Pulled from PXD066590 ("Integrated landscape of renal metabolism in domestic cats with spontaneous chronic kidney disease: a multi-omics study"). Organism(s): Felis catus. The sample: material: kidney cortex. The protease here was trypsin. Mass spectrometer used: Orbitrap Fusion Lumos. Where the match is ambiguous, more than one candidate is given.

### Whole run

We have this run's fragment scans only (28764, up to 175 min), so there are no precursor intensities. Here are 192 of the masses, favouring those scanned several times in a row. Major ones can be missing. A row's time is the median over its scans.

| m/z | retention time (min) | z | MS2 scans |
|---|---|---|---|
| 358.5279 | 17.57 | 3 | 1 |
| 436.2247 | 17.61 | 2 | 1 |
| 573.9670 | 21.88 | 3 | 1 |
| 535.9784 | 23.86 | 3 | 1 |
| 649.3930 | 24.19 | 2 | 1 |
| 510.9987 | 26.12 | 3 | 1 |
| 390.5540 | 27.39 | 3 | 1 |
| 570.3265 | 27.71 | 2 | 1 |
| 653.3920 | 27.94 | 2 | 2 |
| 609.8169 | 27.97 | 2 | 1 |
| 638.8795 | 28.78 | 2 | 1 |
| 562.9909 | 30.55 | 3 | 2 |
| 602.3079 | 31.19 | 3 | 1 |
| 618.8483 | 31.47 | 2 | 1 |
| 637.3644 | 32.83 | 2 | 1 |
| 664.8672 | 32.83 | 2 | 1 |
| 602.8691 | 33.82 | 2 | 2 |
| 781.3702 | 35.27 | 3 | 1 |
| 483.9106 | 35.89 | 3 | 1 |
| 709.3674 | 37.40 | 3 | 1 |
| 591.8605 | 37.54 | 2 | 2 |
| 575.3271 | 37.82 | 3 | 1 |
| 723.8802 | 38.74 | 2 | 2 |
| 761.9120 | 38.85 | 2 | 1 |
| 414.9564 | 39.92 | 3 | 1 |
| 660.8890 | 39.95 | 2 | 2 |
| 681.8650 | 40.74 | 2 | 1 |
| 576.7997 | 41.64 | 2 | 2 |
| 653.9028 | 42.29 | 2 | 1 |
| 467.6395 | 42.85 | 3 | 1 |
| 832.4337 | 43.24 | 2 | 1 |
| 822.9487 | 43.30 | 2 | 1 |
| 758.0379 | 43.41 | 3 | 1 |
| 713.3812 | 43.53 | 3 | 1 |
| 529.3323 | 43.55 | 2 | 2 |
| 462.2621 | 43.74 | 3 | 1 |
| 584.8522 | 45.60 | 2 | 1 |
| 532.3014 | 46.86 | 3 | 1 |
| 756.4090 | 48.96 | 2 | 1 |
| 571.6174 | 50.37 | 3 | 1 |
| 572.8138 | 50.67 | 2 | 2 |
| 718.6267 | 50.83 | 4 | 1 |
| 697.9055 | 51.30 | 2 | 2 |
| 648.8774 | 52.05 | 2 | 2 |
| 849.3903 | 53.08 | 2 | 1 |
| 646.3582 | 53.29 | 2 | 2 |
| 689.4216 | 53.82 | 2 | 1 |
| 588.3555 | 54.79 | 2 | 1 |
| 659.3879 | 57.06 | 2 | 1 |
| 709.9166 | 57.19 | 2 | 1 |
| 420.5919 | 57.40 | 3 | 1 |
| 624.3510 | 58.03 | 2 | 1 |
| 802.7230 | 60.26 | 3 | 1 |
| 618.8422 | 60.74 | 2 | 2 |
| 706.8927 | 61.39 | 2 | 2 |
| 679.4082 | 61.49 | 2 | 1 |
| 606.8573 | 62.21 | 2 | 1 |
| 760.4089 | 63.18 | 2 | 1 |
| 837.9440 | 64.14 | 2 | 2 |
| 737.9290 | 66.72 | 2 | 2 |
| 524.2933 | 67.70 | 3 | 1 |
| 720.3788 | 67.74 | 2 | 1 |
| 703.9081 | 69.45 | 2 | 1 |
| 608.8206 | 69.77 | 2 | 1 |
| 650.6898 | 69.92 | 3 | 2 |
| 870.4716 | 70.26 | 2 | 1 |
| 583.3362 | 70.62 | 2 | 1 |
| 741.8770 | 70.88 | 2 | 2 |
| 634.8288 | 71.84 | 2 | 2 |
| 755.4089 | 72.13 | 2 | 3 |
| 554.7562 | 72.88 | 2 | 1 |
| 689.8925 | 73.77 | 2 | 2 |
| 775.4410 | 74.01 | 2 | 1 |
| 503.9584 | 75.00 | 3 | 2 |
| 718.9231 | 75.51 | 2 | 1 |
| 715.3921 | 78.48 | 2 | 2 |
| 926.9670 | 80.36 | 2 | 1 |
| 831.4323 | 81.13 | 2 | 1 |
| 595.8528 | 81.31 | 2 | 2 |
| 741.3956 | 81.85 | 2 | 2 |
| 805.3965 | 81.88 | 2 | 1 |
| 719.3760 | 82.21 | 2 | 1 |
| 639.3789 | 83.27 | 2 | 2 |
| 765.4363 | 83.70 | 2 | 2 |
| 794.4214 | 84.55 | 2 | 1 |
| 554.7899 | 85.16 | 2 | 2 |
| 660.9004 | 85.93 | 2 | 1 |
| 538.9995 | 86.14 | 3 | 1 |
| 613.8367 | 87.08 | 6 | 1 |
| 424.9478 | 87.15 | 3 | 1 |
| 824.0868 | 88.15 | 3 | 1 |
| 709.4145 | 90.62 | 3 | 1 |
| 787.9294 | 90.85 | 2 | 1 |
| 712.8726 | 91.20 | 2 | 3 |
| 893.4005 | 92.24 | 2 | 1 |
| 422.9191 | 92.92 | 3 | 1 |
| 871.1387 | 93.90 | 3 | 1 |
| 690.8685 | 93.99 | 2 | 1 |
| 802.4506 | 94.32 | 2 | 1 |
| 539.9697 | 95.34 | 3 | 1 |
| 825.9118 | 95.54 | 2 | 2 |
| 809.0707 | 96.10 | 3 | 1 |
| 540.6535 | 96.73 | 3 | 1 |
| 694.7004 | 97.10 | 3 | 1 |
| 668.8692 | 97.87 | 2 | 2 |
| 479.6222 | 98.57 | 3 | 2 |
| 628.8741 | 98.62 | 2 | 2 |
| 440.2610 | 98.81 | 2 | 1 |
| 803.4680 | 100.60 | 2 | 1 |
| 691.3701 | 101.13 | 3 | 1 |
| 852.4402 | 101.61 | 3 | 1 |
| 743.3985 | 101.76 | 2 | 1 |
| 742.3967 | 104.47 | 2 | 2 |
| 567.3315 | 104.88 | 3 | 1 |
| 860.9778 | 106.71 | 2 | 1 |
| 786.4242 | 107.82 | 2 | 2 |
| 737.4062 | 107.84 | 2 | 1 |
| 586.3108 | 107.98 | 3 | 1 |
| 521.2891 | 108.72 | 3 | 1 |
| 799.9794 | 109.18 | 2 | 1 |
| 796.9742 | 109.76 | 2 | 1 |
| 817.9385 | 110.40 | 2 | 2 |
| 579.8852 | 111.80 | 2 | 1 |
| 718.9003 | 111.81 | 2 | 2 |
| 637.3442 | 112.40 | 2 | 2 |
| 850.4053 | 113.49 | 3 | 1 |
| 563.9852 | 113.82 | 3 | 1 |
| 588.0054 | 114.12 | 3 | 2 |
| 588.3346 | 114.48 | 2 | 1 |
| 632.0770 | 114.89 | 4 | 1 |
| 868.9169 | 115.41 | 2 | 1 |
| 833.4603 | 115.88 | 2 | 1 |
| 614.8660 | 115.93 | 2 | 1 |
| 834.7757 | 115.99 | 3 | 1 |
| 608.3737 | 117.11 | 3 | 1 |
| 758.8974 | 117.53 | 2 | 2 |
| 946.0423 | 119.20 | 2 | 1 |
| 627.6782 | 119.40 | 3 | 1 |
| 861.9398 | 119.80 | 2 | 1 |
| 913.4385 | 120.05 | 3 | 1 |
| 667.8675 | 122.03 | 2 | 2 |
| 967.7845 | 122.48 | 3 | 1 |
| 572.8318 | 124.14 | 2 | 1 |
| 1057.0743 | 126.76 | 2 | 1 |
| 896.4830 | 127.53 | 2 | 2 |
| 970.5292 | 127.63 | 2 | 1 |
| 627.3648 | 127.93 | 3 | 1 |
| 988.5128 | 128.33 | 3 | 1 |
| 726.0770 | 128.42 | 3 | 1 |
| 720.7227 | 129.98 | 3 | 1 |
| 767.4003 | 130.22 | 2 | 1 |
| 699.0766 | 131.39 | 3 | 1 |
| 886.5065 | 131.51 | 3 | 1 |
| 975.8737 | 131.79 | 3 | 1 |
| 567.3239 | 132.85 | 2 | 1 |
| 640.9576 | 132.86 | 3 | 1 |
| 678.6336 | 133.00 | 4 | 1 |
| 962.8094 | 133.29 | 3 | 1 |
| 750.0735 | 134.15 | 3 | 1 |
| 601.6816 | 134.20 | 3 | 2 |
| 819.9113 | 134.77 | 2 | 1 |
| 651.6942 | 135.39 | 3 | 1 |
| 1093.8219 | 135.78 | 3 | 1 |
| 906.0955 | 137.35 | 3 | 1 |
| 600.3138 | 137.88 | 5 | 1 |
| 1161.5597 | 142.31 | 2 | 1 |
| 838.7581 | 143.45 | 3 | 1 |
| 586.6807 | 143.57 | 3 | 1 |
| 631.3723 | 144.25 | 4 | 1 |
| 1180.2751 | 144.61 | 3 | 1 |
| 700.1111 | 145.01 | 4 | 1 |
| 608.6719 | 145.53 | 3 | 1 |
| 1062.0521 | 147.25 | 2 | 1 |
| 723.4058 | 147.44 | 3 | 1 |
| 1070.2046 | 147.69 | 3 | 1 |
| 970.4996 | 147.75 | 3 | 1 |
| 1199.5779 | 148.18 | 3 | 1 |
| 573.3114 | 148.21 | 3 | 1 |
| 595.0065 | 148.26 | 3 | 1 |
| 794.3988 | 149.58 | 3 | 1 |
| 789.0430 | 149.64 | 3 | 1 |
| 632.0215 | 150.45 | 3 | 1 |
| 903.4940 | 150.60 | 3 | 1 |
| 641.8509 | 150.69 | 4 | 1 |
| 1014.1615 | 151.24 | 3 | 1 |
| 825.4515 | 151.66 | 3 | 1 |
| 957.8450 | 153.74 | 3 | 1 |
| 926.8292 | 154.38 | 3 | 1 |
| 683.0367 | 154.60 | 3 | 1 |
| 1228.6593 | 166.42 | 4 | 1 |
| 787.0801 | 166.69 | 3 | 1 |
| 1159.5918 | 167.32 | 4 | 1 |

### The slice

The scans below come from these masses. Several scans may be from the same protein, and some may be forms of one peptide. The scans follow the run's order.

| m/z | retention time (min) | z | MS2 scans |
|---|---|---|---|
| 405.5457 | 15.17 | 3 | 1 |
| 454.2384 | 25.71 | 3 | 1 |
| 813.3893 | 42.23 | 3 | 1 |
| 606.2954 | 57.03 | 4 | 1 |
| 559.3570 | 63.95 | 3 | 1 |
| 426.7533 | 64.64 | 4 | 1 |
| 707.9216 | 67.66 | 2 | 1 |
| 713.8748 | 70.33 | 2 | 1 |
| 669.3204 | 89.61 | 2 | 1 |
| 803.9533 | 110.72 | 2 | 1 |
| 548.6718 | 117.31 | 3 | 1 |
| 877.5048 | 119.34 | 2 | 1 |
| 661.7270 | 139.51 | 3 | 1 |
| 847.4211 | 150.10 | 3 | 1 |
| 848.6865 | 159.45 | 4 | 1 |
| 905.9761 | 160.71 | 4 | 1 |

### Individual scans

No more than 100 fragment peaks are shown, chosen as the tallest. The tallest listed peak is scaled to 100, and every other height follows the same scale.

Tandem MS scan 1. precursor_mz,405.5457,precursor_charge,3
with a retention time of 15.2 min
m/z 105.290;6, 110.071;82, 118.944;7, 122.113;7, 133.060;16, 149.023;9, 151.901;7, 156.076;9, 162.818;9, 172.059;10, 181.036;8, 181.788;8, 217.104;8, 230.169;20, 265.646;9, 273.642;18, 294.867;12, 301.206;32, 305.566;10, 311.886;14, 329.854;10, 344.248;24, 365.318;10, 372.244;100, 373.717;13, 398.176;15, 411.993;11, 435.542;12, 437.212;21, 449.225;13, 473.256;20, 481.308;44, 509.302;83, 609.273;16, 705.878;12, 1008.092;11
Suggested sequence: (tmt)-AAHPPNAGHN
P(correct): 0.99
Other contenders: n/a
Peak assignments: 110.071: immonium H | 133.060: y(1) | 230.169: tag ion | 301.206: b(1) | 344.248: a(2) | 372.244: b(2) | 398.176: y(4) | 437.212: internal PPNAG | 473.256: b(8)++ | 481.308: a(3) | 509.302: b(3) | 609.273: y(6)

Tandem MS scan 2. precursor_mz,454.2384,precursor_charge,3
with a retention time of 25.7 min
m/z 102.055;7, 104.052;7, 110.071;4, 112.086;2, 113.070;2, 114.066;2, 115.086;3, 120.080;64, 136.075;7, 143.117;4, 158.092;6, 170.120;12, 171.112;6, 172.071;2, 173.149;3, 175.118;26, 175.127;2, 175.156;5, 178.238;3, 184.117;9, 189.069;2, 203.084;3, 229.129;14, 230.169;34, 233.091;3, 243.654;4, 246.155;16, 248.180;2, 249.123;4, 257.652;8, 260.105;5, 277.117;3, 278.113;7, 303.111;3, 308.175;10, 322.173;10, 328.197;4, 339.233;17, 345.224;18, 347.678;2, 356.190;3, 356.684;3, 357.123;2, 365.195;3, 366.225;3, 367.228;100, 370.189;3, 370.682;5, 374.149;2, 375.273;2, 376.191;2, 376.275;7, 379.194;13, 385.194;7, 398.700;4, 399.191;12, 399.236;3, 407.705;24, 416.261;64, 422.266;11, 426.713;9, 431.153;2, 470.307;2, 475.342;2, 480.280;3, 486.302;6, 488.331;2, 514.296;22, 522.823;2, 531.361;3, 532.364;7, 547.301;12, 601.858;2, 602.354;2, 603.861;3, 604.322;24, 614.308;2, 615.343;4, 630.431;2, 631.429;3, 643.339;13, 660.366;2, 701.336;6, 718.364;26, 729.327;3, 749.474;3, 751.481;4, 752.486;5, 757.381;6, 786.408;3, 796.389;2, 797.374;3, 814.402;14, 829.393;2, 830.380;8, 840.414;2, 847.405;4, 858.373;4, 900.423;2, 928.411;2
Suggested sequence: (tmt)-HFENGMAVAR
P(correct): 0.99
Other contenders: n/a
Peak assignments: 102.055: immonium E | 104.052: immonium M | 110.071: immonium H | 112.086: immonium R-NH3 | 120.080: immonium F | 143.117: internal AV-CO | 158.092: y(1)-NH3 | 171.112: internal AV | 172.071: internal NG | 175.118: y(1) | 184.117: b(1)++ | 189.069: internal GM | 203.084: internal MA | 229.129: y(2)-NH3 | 230.169: tag ion | 246.155: y(2) | 249.123: internal FE-CO | 257.652: b(2)++ | 260.105: internal GMA | 277.117: internal FE | 303.111: internal NGM | 322.173: b(3)++ | 328.197: y(3)-NH3 | 339.233: a(1) | 345.224: y(3) | 367.228: b(1) | 370.189: b(4)-H2O++ | 370.682: b(4)-NH3++ | 374.149: internal NGMA | 379.194: b(4)++ | 398.700: b(5)-H2O++ | 399.191: b(5)-NH3++ | 399.236: y(4)-NH3 | 407.705: b(5)++ | 416.261: y(4) | 486.302: a(2) | 514.296: b(2) | 547.301: y(5) | 604.322: y(6) | 615.343: a(3) | 643.339: b(3) | 701.336: y(7)-NH3 | 718.364: y(7) | 757.381: b(4) | 786.408: a(5) | 796.389: b(5)-H2O | 797.374: b(5)-NH3 | 814.402: b(5) | 829.393: y(8)-H2O | 830.380: y(8)-NH3 | 847.405: y(8) | 928.411: b(6)-NH3

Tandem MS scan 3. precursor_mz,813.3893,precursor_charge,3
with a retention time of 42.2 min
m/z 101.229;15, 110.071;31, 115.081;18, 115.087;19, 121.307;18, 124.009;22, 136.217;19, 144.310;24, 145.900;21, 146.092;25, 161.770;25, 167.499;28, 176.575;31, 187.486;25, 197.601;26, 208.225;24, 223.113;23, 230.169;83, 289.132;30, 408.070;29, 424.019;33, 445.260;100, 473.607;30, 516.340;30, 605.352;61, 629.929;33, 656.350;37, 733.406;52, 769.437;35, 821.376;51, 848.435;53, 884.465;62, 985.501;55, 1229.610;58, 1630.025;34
Suggested sequence: (tmt)-SQPNLDTC(cam)PFHDQPHLM(ox)R
P(correct): 0.90
Other contenders: n/a
Peak assignments: 110.071: immonium H | 230.169: tag ion | 445.260: b(2) | 605.352: y(5)-CH4SO | 656.350: b(4) | 733.406: y(6)-CH4SO | 769.437: b(5) | 821.376: b(12)++ | 848.435: y(7)-CH4SO | 884.465: b(6) | 985.501: b(7) | 1229.610: y(10)-CH4SO

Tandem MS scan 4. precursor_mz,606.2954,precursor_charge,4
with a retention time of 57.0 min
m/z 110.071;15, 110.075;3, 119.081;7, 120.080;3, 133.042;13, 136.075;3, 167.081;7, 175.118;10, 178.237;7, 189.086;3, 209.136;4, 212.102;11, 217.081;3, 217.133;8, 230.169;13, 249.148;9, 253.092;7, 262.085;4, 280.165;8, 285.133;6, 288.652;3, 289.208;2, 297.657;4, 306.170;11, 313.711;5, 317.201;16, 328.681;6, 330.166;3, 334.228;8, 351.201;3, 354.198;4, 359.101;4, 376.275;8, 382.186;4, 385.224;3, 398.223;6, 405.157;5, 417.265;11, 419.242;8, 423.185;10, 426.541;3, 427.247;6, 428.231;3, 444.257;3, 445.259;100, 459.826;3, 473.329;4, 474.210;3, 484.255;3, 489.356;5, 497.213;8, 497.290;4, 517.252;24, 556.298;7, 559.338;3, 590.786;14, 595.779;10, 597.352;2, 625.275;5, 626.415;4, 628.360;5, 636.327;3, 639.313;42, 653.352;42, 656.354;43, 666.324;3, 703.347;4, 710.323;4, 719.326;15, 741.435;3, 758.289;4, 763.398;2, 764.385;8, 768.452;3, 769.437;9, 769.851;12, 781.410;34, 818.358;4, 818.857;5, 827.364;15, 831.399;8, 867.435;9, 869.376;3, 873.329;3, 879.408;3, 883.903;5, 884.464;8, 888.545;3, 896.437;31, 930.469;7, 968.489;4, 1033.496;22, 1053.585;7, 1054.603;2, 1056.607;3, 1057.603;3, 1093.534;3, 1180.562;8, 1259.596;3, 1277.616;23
Compared with scan 3, the neutral mass is about 15.99 Da lighter. Shared peaks include scan 3's b(2), b(4), b(5) and b(6).
Suggested sequence: (tmt)-SQPNLDTC(cam)PFHDQPHLMR
P(correct): 0.99
Other contenders: n/a
Peak assignments: 110.071: immonium H | 120.080: immonium F | 133.042: immonium C(cam) | 175.118: y(1) | 189.086: internal DT-CO | 212.102: internal PN | 217.081: internal DT | 230.169: tag ion | 253.092: internal HD | 262.085: internal TC(cam) | 285.133: internal FH | 289.208: a(1) | 317.201: b(1) | 330.166: internal LDT | 382.186: internal PFH | 405.157: internal C(cam)PF | 417.265: a(2) | 419.242: y(3) | 426.541: y(10)+++ | 427.247: b(2)-H2O | 428.231: b(2)-NH3 | 445.259: b(2) | 497.213: internal PFHD | 517.252: y(8)++ | 556.298: y(4) | 590.786: y(9)++ | 625.275: internal PFHDQ | 628.360: a(4) | 636.327: y(5)-NH3 | 639.313: y(10)++ | 653.352: y(5) | 656.354: b(4) | 710.323: y(11)-H2O++ | 719.326: y(11)++ | 764.385: y(6)-NH3 | 769.437: b(5) | 769.851: y(12)++ | 781.410: y(6) | 818.358: y(13)-H2O++ | 818.857: y(13)-NH3++ | 827.364: y(13)++ | 867.435: b(6)-NH3 | 879.408: y(7)-NH3 | 883.903: y(14)++ | 884.464: b(6) | 896.437: y(7) | 968.489: b(7)-NH3 | 1033.496: y(8) | 1180.562: y(9) | 1259.596: y(10)-H2O | 1277.616: y(10)

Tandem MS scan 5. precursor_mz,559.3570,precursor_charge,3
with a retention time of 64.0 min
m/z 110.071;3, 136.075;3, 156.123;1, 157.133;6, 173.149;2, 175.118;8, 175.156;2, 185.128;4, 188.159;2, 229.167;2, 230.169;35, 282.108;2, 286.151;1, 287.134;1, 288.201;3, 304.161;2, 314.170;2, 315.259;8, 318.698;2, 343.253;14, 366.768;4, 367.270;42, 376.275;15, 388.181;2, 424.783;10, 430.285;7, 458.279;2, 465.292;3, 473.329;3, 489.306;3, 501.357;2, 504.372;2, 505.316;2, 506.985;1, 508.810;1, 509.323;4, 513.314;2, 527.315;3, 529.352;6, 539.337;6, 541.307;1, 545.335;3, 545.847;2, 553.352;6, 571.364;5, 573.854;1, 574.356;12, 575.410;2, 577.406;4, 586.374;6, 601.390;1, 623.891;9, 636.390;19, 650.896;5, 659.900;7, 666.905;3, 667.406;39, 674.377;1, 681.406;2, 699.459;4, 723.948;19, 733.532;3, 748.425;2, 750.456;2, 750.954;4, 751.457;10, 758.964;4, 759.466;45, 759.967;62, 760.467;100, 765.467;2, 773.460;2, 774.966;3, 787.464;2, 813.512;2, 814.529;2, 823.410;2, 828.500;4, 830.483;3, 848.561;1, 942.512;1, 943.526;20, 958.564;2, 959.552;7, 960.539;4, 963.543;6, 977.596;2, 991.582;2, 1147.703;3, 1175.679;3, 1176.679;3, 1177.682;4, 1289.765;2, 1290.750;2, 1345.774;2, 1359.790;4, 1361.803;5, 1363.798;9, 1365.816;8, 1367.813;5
Suggested sequence: (tmt)-LSVGLEDK(tmt)K(tmt)
P(correct): 0.99
Other contenders: n/a
Peak assignments: 230.169: tag ion | 315.259: a(1) | 343.253: b(1) | 367.270: y(2)++ | 376.275: y(1) | 424.783: y(3)++ | 430.285: b(2) | 489.306: y(4)++ | 501.357: a(3) | 529.352: b(3) | 545.847: y(5)++ | 553.352: prec-H2O+++ | 574.356: y(6)++ | 586.374: b(4) | 623.891: y(7)++ | 650.896: b(8)++ | 667.406: y(8)++ | 699.459: b(5) | 733.532: y(2) | 828.500: b(6) | 848.561: y(3) | 943.526: b(7) | 977.596: y(4) | 1147.703: y(6)

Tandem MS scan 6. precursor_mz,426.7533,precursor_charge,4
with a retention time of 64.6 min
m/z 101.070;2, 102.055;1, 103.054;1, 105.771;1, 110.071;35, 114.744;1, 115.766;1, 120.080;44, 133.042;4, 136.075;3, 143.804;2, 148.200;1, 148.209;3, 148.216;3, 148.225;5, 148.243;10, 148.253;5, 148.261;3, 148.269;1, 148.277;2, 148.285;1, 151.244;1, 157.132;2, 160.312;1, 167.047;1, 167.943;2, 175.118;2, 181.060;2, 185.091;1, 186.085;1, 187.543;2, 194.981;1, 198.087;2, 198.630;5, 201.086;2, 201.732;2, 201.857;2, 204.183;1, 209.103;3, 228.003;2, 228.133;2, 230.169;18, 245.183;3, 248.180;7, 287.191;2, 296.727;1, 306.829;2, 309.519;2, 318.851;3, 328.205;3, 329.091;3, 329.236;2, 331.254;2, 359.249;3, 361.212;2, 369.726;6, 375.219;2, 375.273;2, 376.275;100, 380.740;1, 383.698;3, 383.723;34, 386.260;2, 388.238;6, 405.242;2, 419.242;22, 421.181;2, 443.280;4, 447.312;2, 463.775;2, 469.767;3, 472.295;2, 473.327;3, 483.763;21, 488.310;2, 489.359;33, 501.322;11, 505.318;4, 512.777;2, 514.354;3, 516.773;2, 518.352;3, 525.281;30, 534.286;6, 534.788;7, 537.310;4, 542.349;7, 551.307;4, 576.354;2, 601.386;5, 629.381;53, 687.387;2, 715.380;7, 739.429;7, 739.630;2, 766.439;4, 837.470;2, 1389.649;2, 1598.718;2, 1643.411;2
Suggested sequence: (tmt)-GTLQHAETFLK(tmt) at M+1
P(correct): 0.99
Other contenders: n/a
Peak assignments: 101.070: immonium Q | 102.055: immonium E | 110.071: immonium H | 120.080: immonium F | 201.086: internal AE | 209.103: internal HA | 230.169: tag ion | 245.183: y(2)++ | 287.191: b(1) | 359.249: y(1)-NH3 | 376.275: y(1) | 383.723: b(5)++ | 388.238: b(2) | 419.242: b(6)++ | 473.327: a(3) | 483.763: b(7)++ | 489.359: y(2) | 501.322: b(3) | 525.281: b(8)-H2O++ | 534.286: b(8)++ | 534.788: b(8)++ M+1 | 601.386: a(4) | 629.381: b(4) | 766.439: b(5) | 837.470: b(6)

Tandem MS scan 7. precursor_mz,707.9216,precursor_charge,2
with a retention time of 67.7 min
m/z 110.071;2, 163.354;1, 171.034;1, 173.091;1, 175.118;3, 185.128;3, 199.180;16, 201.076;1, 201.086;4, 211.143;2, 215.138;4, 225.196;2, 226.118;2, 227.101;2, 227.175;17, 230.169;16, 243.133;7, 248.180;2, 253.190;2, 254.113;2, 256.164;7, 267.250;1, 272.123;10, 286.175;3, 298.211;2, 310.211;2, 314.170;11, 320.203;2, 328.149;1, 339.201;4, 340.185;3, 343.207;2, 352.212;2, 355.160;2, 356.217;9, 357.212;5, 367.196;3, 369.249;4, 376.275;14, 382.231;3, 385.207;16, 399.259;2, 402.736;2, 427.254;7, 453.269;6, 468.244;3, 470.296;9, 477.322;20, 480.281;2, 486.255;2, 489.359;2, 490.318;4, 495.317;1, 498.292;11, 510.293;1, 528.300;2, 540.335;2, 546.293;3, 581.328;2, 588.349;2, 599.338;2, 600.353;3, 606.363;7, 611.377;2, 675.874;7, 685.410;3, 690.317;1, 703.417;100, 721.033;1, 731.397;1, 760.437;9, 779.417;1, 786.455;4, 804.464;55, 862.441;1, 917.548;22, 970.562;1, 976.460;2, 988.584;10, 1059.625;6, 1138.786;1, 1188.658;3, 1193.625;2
Suggested sequence: LLEAAITPETK(tmt)
P(correct): 0.99
Other contenders: n/a
Peak assignments: 173.091: internal EA-CO | 185.128: internal AI | 199.180: a(2) | 201.086: internal EA | 215.138: internal IT | 227.101: internal PE | 227.175: b(2) | 230.169: tag ion | 243.133: internal LE | 254.113: internal EAA-H2O | 256.164: internal AAI | 272.123: internal EAA | 286.175: internal AIT | 314.170: internal LEA | 328.149: internal TPE | 356.217: b(3) | 357.212: internal AAIT | 376.275: y(1) | 385.207: internal LEAA | 399.259: a(4) | 402.736: y(5)++ | 427.254: b(4) | 470.296: a(5) | 477.322: y(2) | 480.281: b(5)-H2O | 498.292: b(5) | 588.349: y(3)-H2O | 606.363: y(3) | 611.377: b(6) | 685.410: y(4)-H2O | 703.417: y(4) | 786.455: y(5)-H2O | 804.464: y(5) | 917.548: y(6) | 988.584: y(7) | 1059.625: y(8) | 1188.658: y(9)

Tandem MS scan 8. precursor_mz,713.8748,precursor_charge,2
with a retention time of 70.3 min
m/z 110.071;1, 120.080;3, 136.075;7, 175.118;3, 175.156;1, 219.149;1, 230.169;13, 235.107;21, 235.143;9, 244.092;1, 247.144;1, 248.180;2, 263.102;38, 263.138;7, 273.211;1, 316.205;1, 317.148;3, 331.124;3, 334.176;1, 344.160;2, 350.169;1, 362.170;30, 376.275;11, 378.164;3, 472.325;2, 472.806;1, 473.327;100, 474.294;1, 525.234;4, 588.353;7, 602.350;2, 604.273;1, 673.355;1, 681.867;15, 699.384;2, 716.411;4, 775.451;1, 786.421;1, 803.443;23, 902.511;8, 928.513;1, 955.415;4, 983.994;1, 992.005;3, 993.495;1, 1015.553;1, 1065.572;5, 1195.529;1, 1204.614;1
Suggested sequence: unassigned

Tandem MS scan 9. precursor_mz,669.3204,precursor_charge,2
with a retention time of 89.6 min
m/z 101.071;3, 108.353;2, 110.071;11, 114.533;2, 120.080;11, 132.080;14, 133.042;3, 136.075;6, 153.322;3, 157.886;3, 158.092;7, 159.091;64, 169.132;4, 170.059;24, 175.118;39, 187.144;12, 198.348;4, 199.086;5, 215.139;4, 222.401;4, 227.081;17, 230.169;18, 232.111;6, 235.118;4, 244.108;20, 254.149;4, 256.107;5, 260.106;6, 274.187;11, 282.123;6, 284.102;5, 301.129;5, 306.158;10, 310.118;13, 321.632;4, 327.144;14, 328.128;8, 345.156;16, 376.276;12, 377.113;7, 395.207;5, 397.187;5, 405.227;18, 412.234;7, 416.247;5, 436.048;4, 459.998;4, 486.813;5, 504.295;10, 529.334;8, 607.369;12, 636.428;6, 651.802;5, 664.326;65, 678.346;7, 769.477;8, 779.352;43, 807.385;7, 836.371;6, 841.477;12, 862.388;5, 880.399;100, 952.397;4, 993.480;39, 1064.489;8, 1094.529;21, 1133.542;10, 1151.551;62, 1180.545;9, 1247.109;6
Suggested sequence: not identified

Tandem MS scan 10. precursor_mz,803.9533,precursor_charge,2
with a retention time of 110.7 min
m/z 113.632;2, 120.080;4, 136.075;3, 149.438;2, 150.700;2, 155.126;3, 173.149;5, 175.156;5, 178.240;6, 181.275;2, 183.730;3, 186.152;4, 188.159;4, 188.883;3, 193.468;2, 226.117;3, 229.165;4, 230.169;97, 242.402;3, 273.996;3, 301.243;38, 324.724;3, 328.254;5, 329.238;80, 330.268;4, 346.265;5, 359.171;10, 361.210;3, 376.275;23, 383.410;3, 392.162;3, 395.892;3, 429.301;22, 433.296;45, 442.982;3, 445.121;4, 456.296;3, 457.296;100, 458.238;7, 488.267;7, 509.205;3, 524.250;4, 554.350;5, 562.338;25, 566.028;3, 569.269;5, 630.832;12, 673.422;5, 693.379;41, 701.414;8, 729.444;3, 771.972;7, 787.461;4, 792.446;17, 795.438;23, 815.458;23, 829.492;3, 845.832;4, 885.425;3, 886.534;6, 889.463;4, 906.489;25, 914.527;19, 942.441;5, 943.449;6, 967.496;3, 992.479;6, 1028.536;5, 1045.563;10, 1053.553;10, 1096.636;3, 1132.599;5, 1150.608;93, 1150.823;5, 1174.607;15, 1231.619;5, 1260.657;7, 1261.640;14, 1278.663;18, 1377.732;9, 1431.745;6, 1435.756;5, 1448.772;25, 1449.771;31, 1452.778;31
Suggested sequence: (tmt)-VQPFNVMEGK(tmt)
P(correct): 0.99
Other contenders: n/a
Peak assignments: 120.080: immonium F | 226.117: internal QP | 230.169: tag ion | 301.243: a(1) | 329.238: b(1) | 359.171: internal PFN | 376.275: y(1) | 429.301: a(2) | 433.296: y(2) | 457.296: b(2) | 458.238: internal PFNV | 554.350: b(3) | 562.338: y(3) | 630.832: y(9)-H2O++ | 673.422: a(4) | 693.379: y(4) | 701.414: b(4) | 787.461: a(5) | 792.446: y(5) | 795.438: prec-NH3++ | 815.458: b(5) | 886.534: a(6) | 889.463: y(6)-NH3 | 906.489: y(6) | 914.527: b(6) | 1028.536: b(7)-NH3 | 1045.563: b(7) | 1053.553: y(7) | 1132.599: y(8)-H2O | 1150.608: y(8) | 1174.607: b(8) | 1260.657: y(9)-H2O | 1261.640: y(9)-NH3 | 1278.663: y(9)

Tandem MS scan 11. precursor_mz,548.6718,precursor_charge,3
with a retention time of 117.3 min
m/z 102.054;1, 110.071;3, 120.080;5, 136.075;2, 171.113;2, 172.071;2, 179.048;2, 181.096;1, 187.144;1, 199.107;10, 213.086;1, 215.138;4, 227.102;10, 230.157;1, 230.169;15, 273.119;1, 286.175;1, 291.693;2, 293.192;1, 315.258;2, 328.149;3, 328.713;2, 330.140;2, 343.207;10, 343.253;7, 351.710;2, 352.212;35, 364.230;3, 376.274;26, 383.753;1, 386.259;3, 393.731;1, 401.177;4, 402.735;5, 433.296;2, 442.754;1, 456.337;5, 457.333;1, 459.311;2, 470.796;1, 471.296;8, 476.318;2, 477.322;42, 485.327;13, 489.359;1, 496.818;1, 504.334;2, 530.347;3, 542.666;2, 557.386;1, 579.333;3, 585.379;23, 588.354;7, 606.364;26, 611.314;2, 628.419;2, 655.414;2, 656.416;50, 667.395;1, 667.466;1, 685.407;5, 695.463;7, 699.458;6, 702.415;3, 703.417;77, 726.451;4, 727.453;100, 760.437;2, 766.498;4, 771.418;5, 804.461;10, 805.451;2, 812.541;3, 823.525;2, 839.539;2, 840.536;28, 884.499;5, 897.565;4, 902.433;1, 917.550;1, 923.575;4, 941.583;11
Relative to scan 7, the neutral mass is about 229.16 Da heavier. The peaks in common include scan 7's y(1), y(2), y(3), y(4), y(5), y(5)++ and y(6). Moved by the same mass: that scan's b(2) to 456.337, b(3) to 585.379, b(4) to 656.416, b(5) to 727.453, b(6) to 840.536.
Suggested sequence: (tmt)-LLEAAITPETK(tmt)
P(correct): 0.99
Other contenders: n/a
Peak assignments: 102.054: immonium E | 171.113: internal TP-CO | 181.096: internal TP-H2O | 187.144: internal IT-CO | 199.107: internal TP | 215.138: internal IT | 227.102: internal PE | 230.157: y(2)-H2O++ | 230.169: tag ion | 286.175: internal AIT | 315.258: a(1) | 328.149: internal TPE | 343.207: y(4)-H2O++ | 343.253: b(1) | 352.212: y(4)++ | 376.274: y(1) | 393.731: y(5)-H2O++ | 402.735: y(5)++ | 456.337: b(2) | 459.311: y(2)-H2O | 477.322: y(2) | 542.666: prec-H2O+++ | 557.386: a(3) | 585.379: b(3) | 588.354: y(3)-H2O | 606.364: y(3) | 628.419: a(4) | 656.416: b(4) | 685.407: y(4)-H2O | 699.458: a(5) | 703.417: y(4) | 727.453: b(5) | 804.461: y(5) | 812.541: a(6) | 840.536: b(6) | 917.550: y(6) | 923.575: b(7)-H2O | 941.583: b(7)

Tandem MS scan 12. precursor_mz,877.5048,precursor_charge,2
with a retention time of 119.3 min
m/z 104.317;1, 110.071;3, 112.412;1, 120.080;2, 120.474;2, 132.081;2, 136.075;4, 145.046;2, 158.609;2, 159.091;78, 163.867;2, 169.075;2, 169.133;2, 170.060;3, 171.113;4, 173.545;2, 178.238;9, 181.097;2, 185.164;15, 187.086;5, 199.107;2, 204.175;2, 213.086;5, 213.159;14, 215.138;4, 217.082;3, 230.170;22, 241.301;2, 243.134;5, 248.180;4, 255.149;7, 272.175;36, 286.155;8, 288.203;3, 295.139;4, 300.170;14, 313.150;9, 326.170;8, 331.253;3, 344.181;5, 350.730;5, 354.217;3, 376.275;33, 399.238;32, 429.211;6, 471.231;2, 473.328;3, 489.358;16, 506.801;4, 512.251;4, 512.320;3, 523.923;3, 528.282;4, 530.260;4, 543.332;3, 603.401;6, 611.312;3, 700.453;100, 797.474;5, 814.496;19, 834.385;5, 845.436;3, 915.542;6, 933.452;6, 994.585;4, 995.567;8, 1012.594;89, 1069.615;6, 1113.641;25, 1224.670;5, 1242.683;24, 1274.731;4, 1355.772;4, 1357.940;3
Suggested sequence: LVWIETPTNPNLK(tmt)
P(correct): 0.99
Other contenders: n/a
Peak assignments: 159.091: immonium W | 171.113: internal TP-CO | 181.097: internal TP-H2O | 185.164: a(2) | 199.107: internal TP | 213.159: b(2) | 215.138: internal IE-CO | 230.170: tag ion | 243.134: internal IE | 272.175: internal WI-CO | 286.155: internal VW | 295.139: internal PTN-H2O | 300.170: internal WI | 313.150: internal PTN | 326.170: internal IET-H2O | 344.181: internal IET | 376.275: y(1) | 399.238: b(3) | 429.211: internal WIE | 489.358: y(2) | 506.801: y(7)++ | 512.320: b(4) | 528.282: internal VWIE | 530.260: internal WIET | 603.401: y(3) | 700.453: y(4) | 797.474: y(5)-NH3 | 814.496: y(5) | 915.542: y(6) | 994.585: y(7)-H2O | 995.567: y(7)-NH3 | 1012.594: y(7) | 1113.641: y(8) | 1224.670: y(9)-H2O | 1242.683: y(9) | 1355.772: y(10)

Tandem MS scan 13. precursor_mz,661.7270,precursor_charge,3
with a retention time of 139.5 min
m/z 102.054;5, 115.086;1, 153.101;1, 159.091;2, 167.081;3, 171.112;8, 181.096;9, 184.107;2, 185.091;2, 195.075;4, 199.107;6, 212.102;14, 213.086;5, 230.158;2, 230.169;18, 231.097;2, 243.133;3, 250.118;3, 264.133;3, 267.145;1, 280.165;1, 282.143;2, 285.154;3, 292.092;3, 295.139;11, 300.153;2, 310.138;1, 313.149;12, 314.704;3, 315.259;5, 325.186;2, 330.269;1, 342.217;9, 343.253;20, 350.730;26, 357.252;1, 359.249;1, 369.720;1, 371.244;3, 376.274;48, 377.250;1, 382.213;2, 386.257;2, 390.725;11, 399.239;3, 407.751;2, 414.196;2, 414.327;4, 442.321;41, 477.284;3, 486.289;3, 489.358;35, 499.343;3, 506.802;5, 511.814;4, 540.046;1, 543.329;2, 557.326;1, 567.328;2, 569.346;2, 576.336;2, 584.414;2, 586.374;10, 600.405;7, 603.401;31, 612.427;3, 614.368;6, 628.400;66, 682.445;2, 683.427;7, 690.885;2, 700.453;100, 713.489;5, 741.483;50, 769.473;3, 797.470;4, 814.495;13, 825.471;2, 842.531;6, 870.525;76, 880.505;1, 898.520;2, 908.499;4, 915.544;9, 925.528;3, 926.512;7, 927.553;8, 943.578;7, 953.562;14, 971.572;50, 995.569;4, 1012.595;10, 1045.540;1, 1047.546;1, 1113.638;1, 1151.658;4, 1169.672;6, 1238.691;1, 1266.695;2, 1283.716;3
Against scan 12, the neutral mass is about 229.16 Da heavier. Shared peaks include that scan's y(2), y(3), y(4), y(5), y(6), y(7), y(7)++ and y(8). Moved by the same mass: scan 12's b(2) to 442.321, b(3) to 628.400, b(4) to 741.483.
Suggested sequence: (tmt)-LVWIETPTNPNLK(tmt)
P(correct): 0.99
Other contenders: n/a
Peak assignments: 102.054: immonium E | 159.091: immonium W | 171.112: internal TP-CO | 181.096: internal TP-H2O | 184.107: internal NP-CO | 199.107: internal TP | 212.102: internal NP | 213.086: internal ET-H2O | 230.169: tag ion | 231.097: internal ET | 243.133: internal IE | 282.143: internal TPT-H2O | 295.139: internal PTN-H2O | 300.153: internal TPT | 313.149: internal PTN | 315.259: a(1) | 325.186: internal PNL | 342.217: y(4)-NH3++ | 343.253: b(1) | 350.730: y(4)++ | 359.249: y(1)-NH3 | 376.274: y(1) | 399.239: y(5)-NH3++ | 407.751: y(5)++ | 414.196: internal TPTN | 414.327: a(2) | 442.321: b(2) | 489.358: y(2) | 506.802: y(7)++ | 557.326: y(8)++ | 586.374: y(3)-NH3 | 600.405: a(3) | 603.401: y(3) | 628.400: b(3) | 682.445: y(4)-H2O | 683.427: y(4)-NH3 | 700.453: y(4) | 713.489: a(4) | 741.483: b(4) | 797.470: y(5)-NH3 | 814.495: y(5) | 842.531: a(5) | 870.525: b(5) | 898.520: y(6)-NH3 | 915.544: y(6) | 943.578: a(6) | 953.562: b(6)-H2O | 971.572: b(6) | 995.569: y(7)-NH3 | 1012.595: y(7) | 1113.638: y(8) | 1151.658: b(8)-H2O | 1169.672: b(8) | 1266.695: b(9)-NH3 | 1283.716: b(9)

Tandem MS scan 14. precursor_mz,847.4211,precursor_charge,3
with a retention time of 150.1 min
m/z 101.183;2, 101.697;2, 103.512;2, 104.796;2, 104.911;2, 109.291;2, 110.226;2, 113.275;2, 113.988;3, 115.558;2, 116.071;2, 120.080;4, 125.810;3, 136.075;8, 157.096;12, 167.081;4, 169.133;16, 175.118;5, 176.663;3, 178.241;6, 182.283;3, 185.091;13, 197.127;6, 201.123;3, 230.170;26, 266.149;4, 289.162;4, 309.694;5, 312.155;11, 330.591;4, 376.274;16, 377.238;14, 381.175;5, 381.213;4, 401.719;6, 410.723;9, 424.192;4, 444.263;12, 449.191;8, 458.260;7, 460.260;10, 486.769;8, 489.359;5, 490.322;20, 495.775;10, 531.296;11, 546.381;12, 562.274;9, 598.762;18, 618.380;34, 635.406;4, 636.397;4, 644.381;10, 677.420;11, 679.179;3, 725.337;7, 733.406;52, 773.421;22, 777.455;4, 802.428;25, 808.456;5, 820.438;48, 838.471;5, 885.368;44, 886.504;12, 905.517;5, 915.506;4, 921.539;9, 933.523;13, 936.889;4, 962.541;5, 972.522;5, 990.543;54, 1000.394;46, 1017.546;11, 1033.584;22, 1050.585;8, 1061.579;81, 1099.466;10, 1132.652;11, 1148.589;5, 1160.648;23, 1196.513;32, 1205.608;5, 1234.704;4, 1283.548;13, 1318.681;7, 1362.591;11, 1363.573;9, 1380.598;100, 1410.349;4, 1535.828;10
Suggested sequence: (tmt)-FLQN(deam)SLGAVPSPVDC(cam)YLC(cam)NR
P(correct): 0.99
Other contenders: n/a
Peak assignments: 120.080: immonium F | 136.075: immonium Y | 157.096: internal PS-CO | 167.081: internal PS-H2O | 169.133: internal VP-CO | 175.118: y(1) | 185.091: internal PS | 197.127: internal VP | 201.123: internal SL | 230.170: tag ion | 289.162: y(2) | 312.155: internal PVD | 377.238: b(1) | 381.213: internal VPSP | 449.191: y(3) | 490.322: b(2) | 562.274: y(4) | 598.762: y(9)++ | 618.380: b(3) | 725.337: y(5) | 733.406: b(4) | 802.428: b(5)-H2O | 820.438: b(5) | 885.368: y(6) | 915.506: b(6)-H2O | 933.523: b(6) | 990.543: b(7) | 1000.394: y(7) | 1033.584: a(8) | 1061.579: b(8) | 1099.466: y(8) | 1132.652: a(9) | 1160.648: b(9) | 1196.513: y(9) | 1283.548: y(10) | 1362.591: y(11)-H2O | 1363.573: y(11)-NH3 | 1380.598: y(11)

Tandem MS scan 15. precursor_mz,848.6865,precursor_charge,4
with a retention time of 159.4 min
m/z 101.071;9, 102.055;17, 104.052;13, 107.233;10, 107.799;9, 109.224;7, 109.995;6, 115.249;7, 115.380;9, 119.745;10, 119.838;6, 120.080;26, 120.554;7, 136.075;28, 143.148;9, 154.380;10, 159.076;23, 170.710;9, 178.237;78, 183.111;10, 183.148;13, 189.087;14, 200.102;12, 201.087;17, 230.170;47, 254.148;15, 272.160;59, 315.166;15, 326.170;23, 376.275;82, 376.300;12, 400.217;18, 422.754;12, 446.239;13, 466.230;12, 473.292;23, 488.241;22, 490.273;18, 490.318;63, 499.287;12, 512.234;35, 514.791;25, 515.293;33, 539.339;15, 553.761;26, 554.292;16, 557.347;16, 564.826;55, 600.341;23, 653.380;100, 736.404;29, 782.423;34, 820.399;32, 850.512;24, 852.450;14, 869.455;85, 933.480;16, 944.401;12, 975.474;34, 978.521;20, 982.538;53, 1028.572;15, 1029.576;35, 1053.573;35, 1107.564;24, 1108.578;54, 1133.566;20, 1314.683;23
Suggested sequence: SALVGAPLDADVNEEGVQQALNFALSEYNK(tmt)
P(correct): 0.90
Other contenders: n/a
Peak assignments: 101.071: immonium Q | 102.055: immonium E | 120.080: immonium F | 136.075: immonium Y | 159.076: b(2) | 230.170: tag ion | 254.148: b(3)-H2O | 272.160: b(3) | 326.170: internal PLD | 376.275: y(1) | 446.239: internal ALNF | 473.292: y(2)-NH3 | 490.318: y(2) | 499.287: b(6) | 512.234: internal PLDAD | 653.380: y(3) | 782.423: y(4) | 869.455: y(5) | 982.538: y(6) | 1053.573: y(7) | 1133.566: y(18)-NH3++ | 1314.683: y(9)

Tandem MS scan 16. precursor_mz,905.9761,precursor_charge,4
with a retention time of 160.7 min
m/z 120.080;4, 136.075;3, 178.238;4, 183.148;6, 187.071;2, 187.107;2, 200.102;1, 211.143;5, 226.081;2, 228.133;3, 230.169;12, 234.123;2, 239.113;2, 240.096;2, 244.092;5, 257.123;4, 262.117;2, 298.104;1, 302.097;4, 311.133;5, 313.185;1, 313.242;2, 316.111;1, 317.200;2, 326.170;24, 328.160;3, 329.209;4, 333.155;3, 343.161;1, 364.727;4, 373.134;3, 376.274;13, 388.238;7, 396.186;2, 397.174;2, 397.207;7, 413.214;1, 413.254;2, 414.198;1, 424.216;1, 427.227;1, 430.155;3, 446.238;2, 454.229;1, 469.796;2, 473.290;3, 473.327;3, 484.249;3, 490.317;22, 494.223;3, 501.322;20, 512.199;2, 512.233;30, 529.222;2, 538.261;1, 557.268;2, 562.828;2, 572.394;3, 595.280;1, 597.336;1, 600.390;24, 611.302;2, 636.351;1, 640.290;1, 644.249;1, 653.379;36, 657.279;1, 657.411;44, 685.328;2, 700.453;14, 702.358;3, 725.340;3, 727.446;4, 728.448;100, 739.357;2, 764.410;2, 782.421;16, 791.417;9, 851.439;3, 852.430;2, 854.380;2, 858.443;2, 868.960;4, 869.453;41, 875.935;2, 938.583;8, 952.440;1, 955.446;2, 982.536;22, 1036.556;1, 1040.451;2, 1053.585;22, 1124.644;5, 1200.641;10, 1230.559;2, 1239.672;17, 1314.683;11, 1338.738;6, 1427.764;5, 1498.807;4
Compared with scan 15, this peptide measures about 229.16 Da heavier. Shared peaks include scan 15's y(1), y(2), y(3), y(4), y(5), y(6) and y(9). Shifted by that mass: scan 15's b(2) to 388.238, b(3) to 501.322, b(6) to 728.448.
Suggested sequence: (tmt)-SALVGAPLDADVNEEGVQQALNFALSEYNK(tmt)
P(correct): 0.99
Other contenders: n/a
Peak assignments: 120.080: immonium F | 136.075: immonium Y | 183.148: internal PL-CO | 187.071: internal DA | 200.102: internal QA | 211.143: internal PL | 226.081: internal NE-H2O | 228.133: internal VQ | 230.169: tag ion | 234.123: internal NF-CO | 244.092: internal NE | 257.123: internal QQ | 262.117: internal NF | 298.104: internal EEG-H2O | 302.097: internal DAD | 313.185: internal QAL | 316.111: internal EEG | 317.200: b(1) | 326.170: internal PLD | 328.160: internal QQA | 333.155: internal NFA | 343.161: internal VNE | 373.134: internal NEE | 376.274: y(1) | 388.238: b(2) | 397.207: internal APLD | 413.214: internal GVQQ | 414.198: internal EGVQ | 427.227: internal VQQA | 430.155: internal NEEG | 446.238: internal ALNF | 473.290: y(2)-NH3 | 473.327: a(3) | 490.317: y(2) | 501.322: b(3) | 512.233: internal PLDAD | 572.394: a(4) | 600.390: b(4) | 611.302: internal PLDADV | 636.351: y(3)-NH3 | 653.379: y(3) | 657.411: b(5) | 700.453: a(6) | 728.448: b(6) | 764.410: y(4)-H2O | 782.421: y(4) | 851.439: y(5)-H2O | 852.430: y(5)-NH3 | 868.960: y(13)-H2O++ | 869.453: y(5) | 938.583: b(8) | 982.536: y(6) | 1036.556: y(7)-NH3 | 1124.644: b(10) | 1200.641: y(8) | 1239.672: b(11) | 1314.683: y(9) | 1338.738: b(12) | 1427.764: y(10) | 1498.807: y(11)

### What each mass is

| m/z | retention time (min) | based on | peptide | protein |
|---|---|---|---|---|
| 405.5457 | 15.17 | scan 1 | (tmt)-AAHPPNAGHN | CTH |
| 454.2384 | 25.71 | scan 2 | (tmt)-HFENGMAVAR | CTH |
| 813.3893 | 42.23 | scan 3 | (tmt)-SQPNLDTC(cam)PFHDQPHLM(ox)R | CST3 |
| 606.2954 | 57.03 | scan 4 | (tmt)-SQPNLDTC(cam)PFHDQPHLMR | CST3 |
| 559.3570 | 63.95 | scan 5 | (tmt)-LSVGLEDK(tmt)K(tmt) | CTH |
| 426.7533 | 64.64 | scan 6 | (tmt)-GTLQHAETFLK(tmt) at M+1 | CTH |
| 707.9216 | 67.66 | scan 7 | LLEAAITPETK(tmt) | CTH |
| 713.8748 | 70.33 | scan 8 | unlabelled | - |
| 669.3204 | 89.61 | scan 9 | unlabelled | - |
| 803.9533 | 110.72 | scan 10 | (tmt)-VQPFNVMEGK(tmt) | LAMP2 |
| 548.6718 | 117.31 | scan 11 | (tmt)-LLEAAITPETK(tmt) | CTH |
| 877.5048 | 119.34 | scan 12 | LVWIETPTNPNLK(tmt) | CTH |
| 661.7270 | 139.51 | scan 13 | (tmt)-LVWIETPTNPNLK(tmt) | CTH |
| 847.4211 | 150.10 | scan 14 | (tmt)-FLQN(deam)SLGAVPSPVDC(cam)YLC(cam)NR | CTH |
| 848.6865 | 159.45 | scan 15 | SALVGAPLDADVNEEGVQQALNFALSEYNK(tmt) | CST3 |
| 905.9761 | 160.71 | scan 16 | (tmt)-SALVGAPLDADVNEEGVQQALNFALSEYNK(tmt) | CST3 |

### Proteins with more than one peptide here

- Scans 1, 2, 5, 6, 7, 11, 12, 13 and 14: 7 peptides of Cystathionine gamma-lyase (CTH, A0ABI7Y2U1). These scans cover residues 142-165, 238-257, 269-278, 320-330, 376-384 and 396-405 of its 405 residues.
- Scans 3, 4, 15 and 16: 2 peptides of Cystatin C (CST3, D5MTH1). These scans cover residues 34-63 and 103-120 of its 147 residues.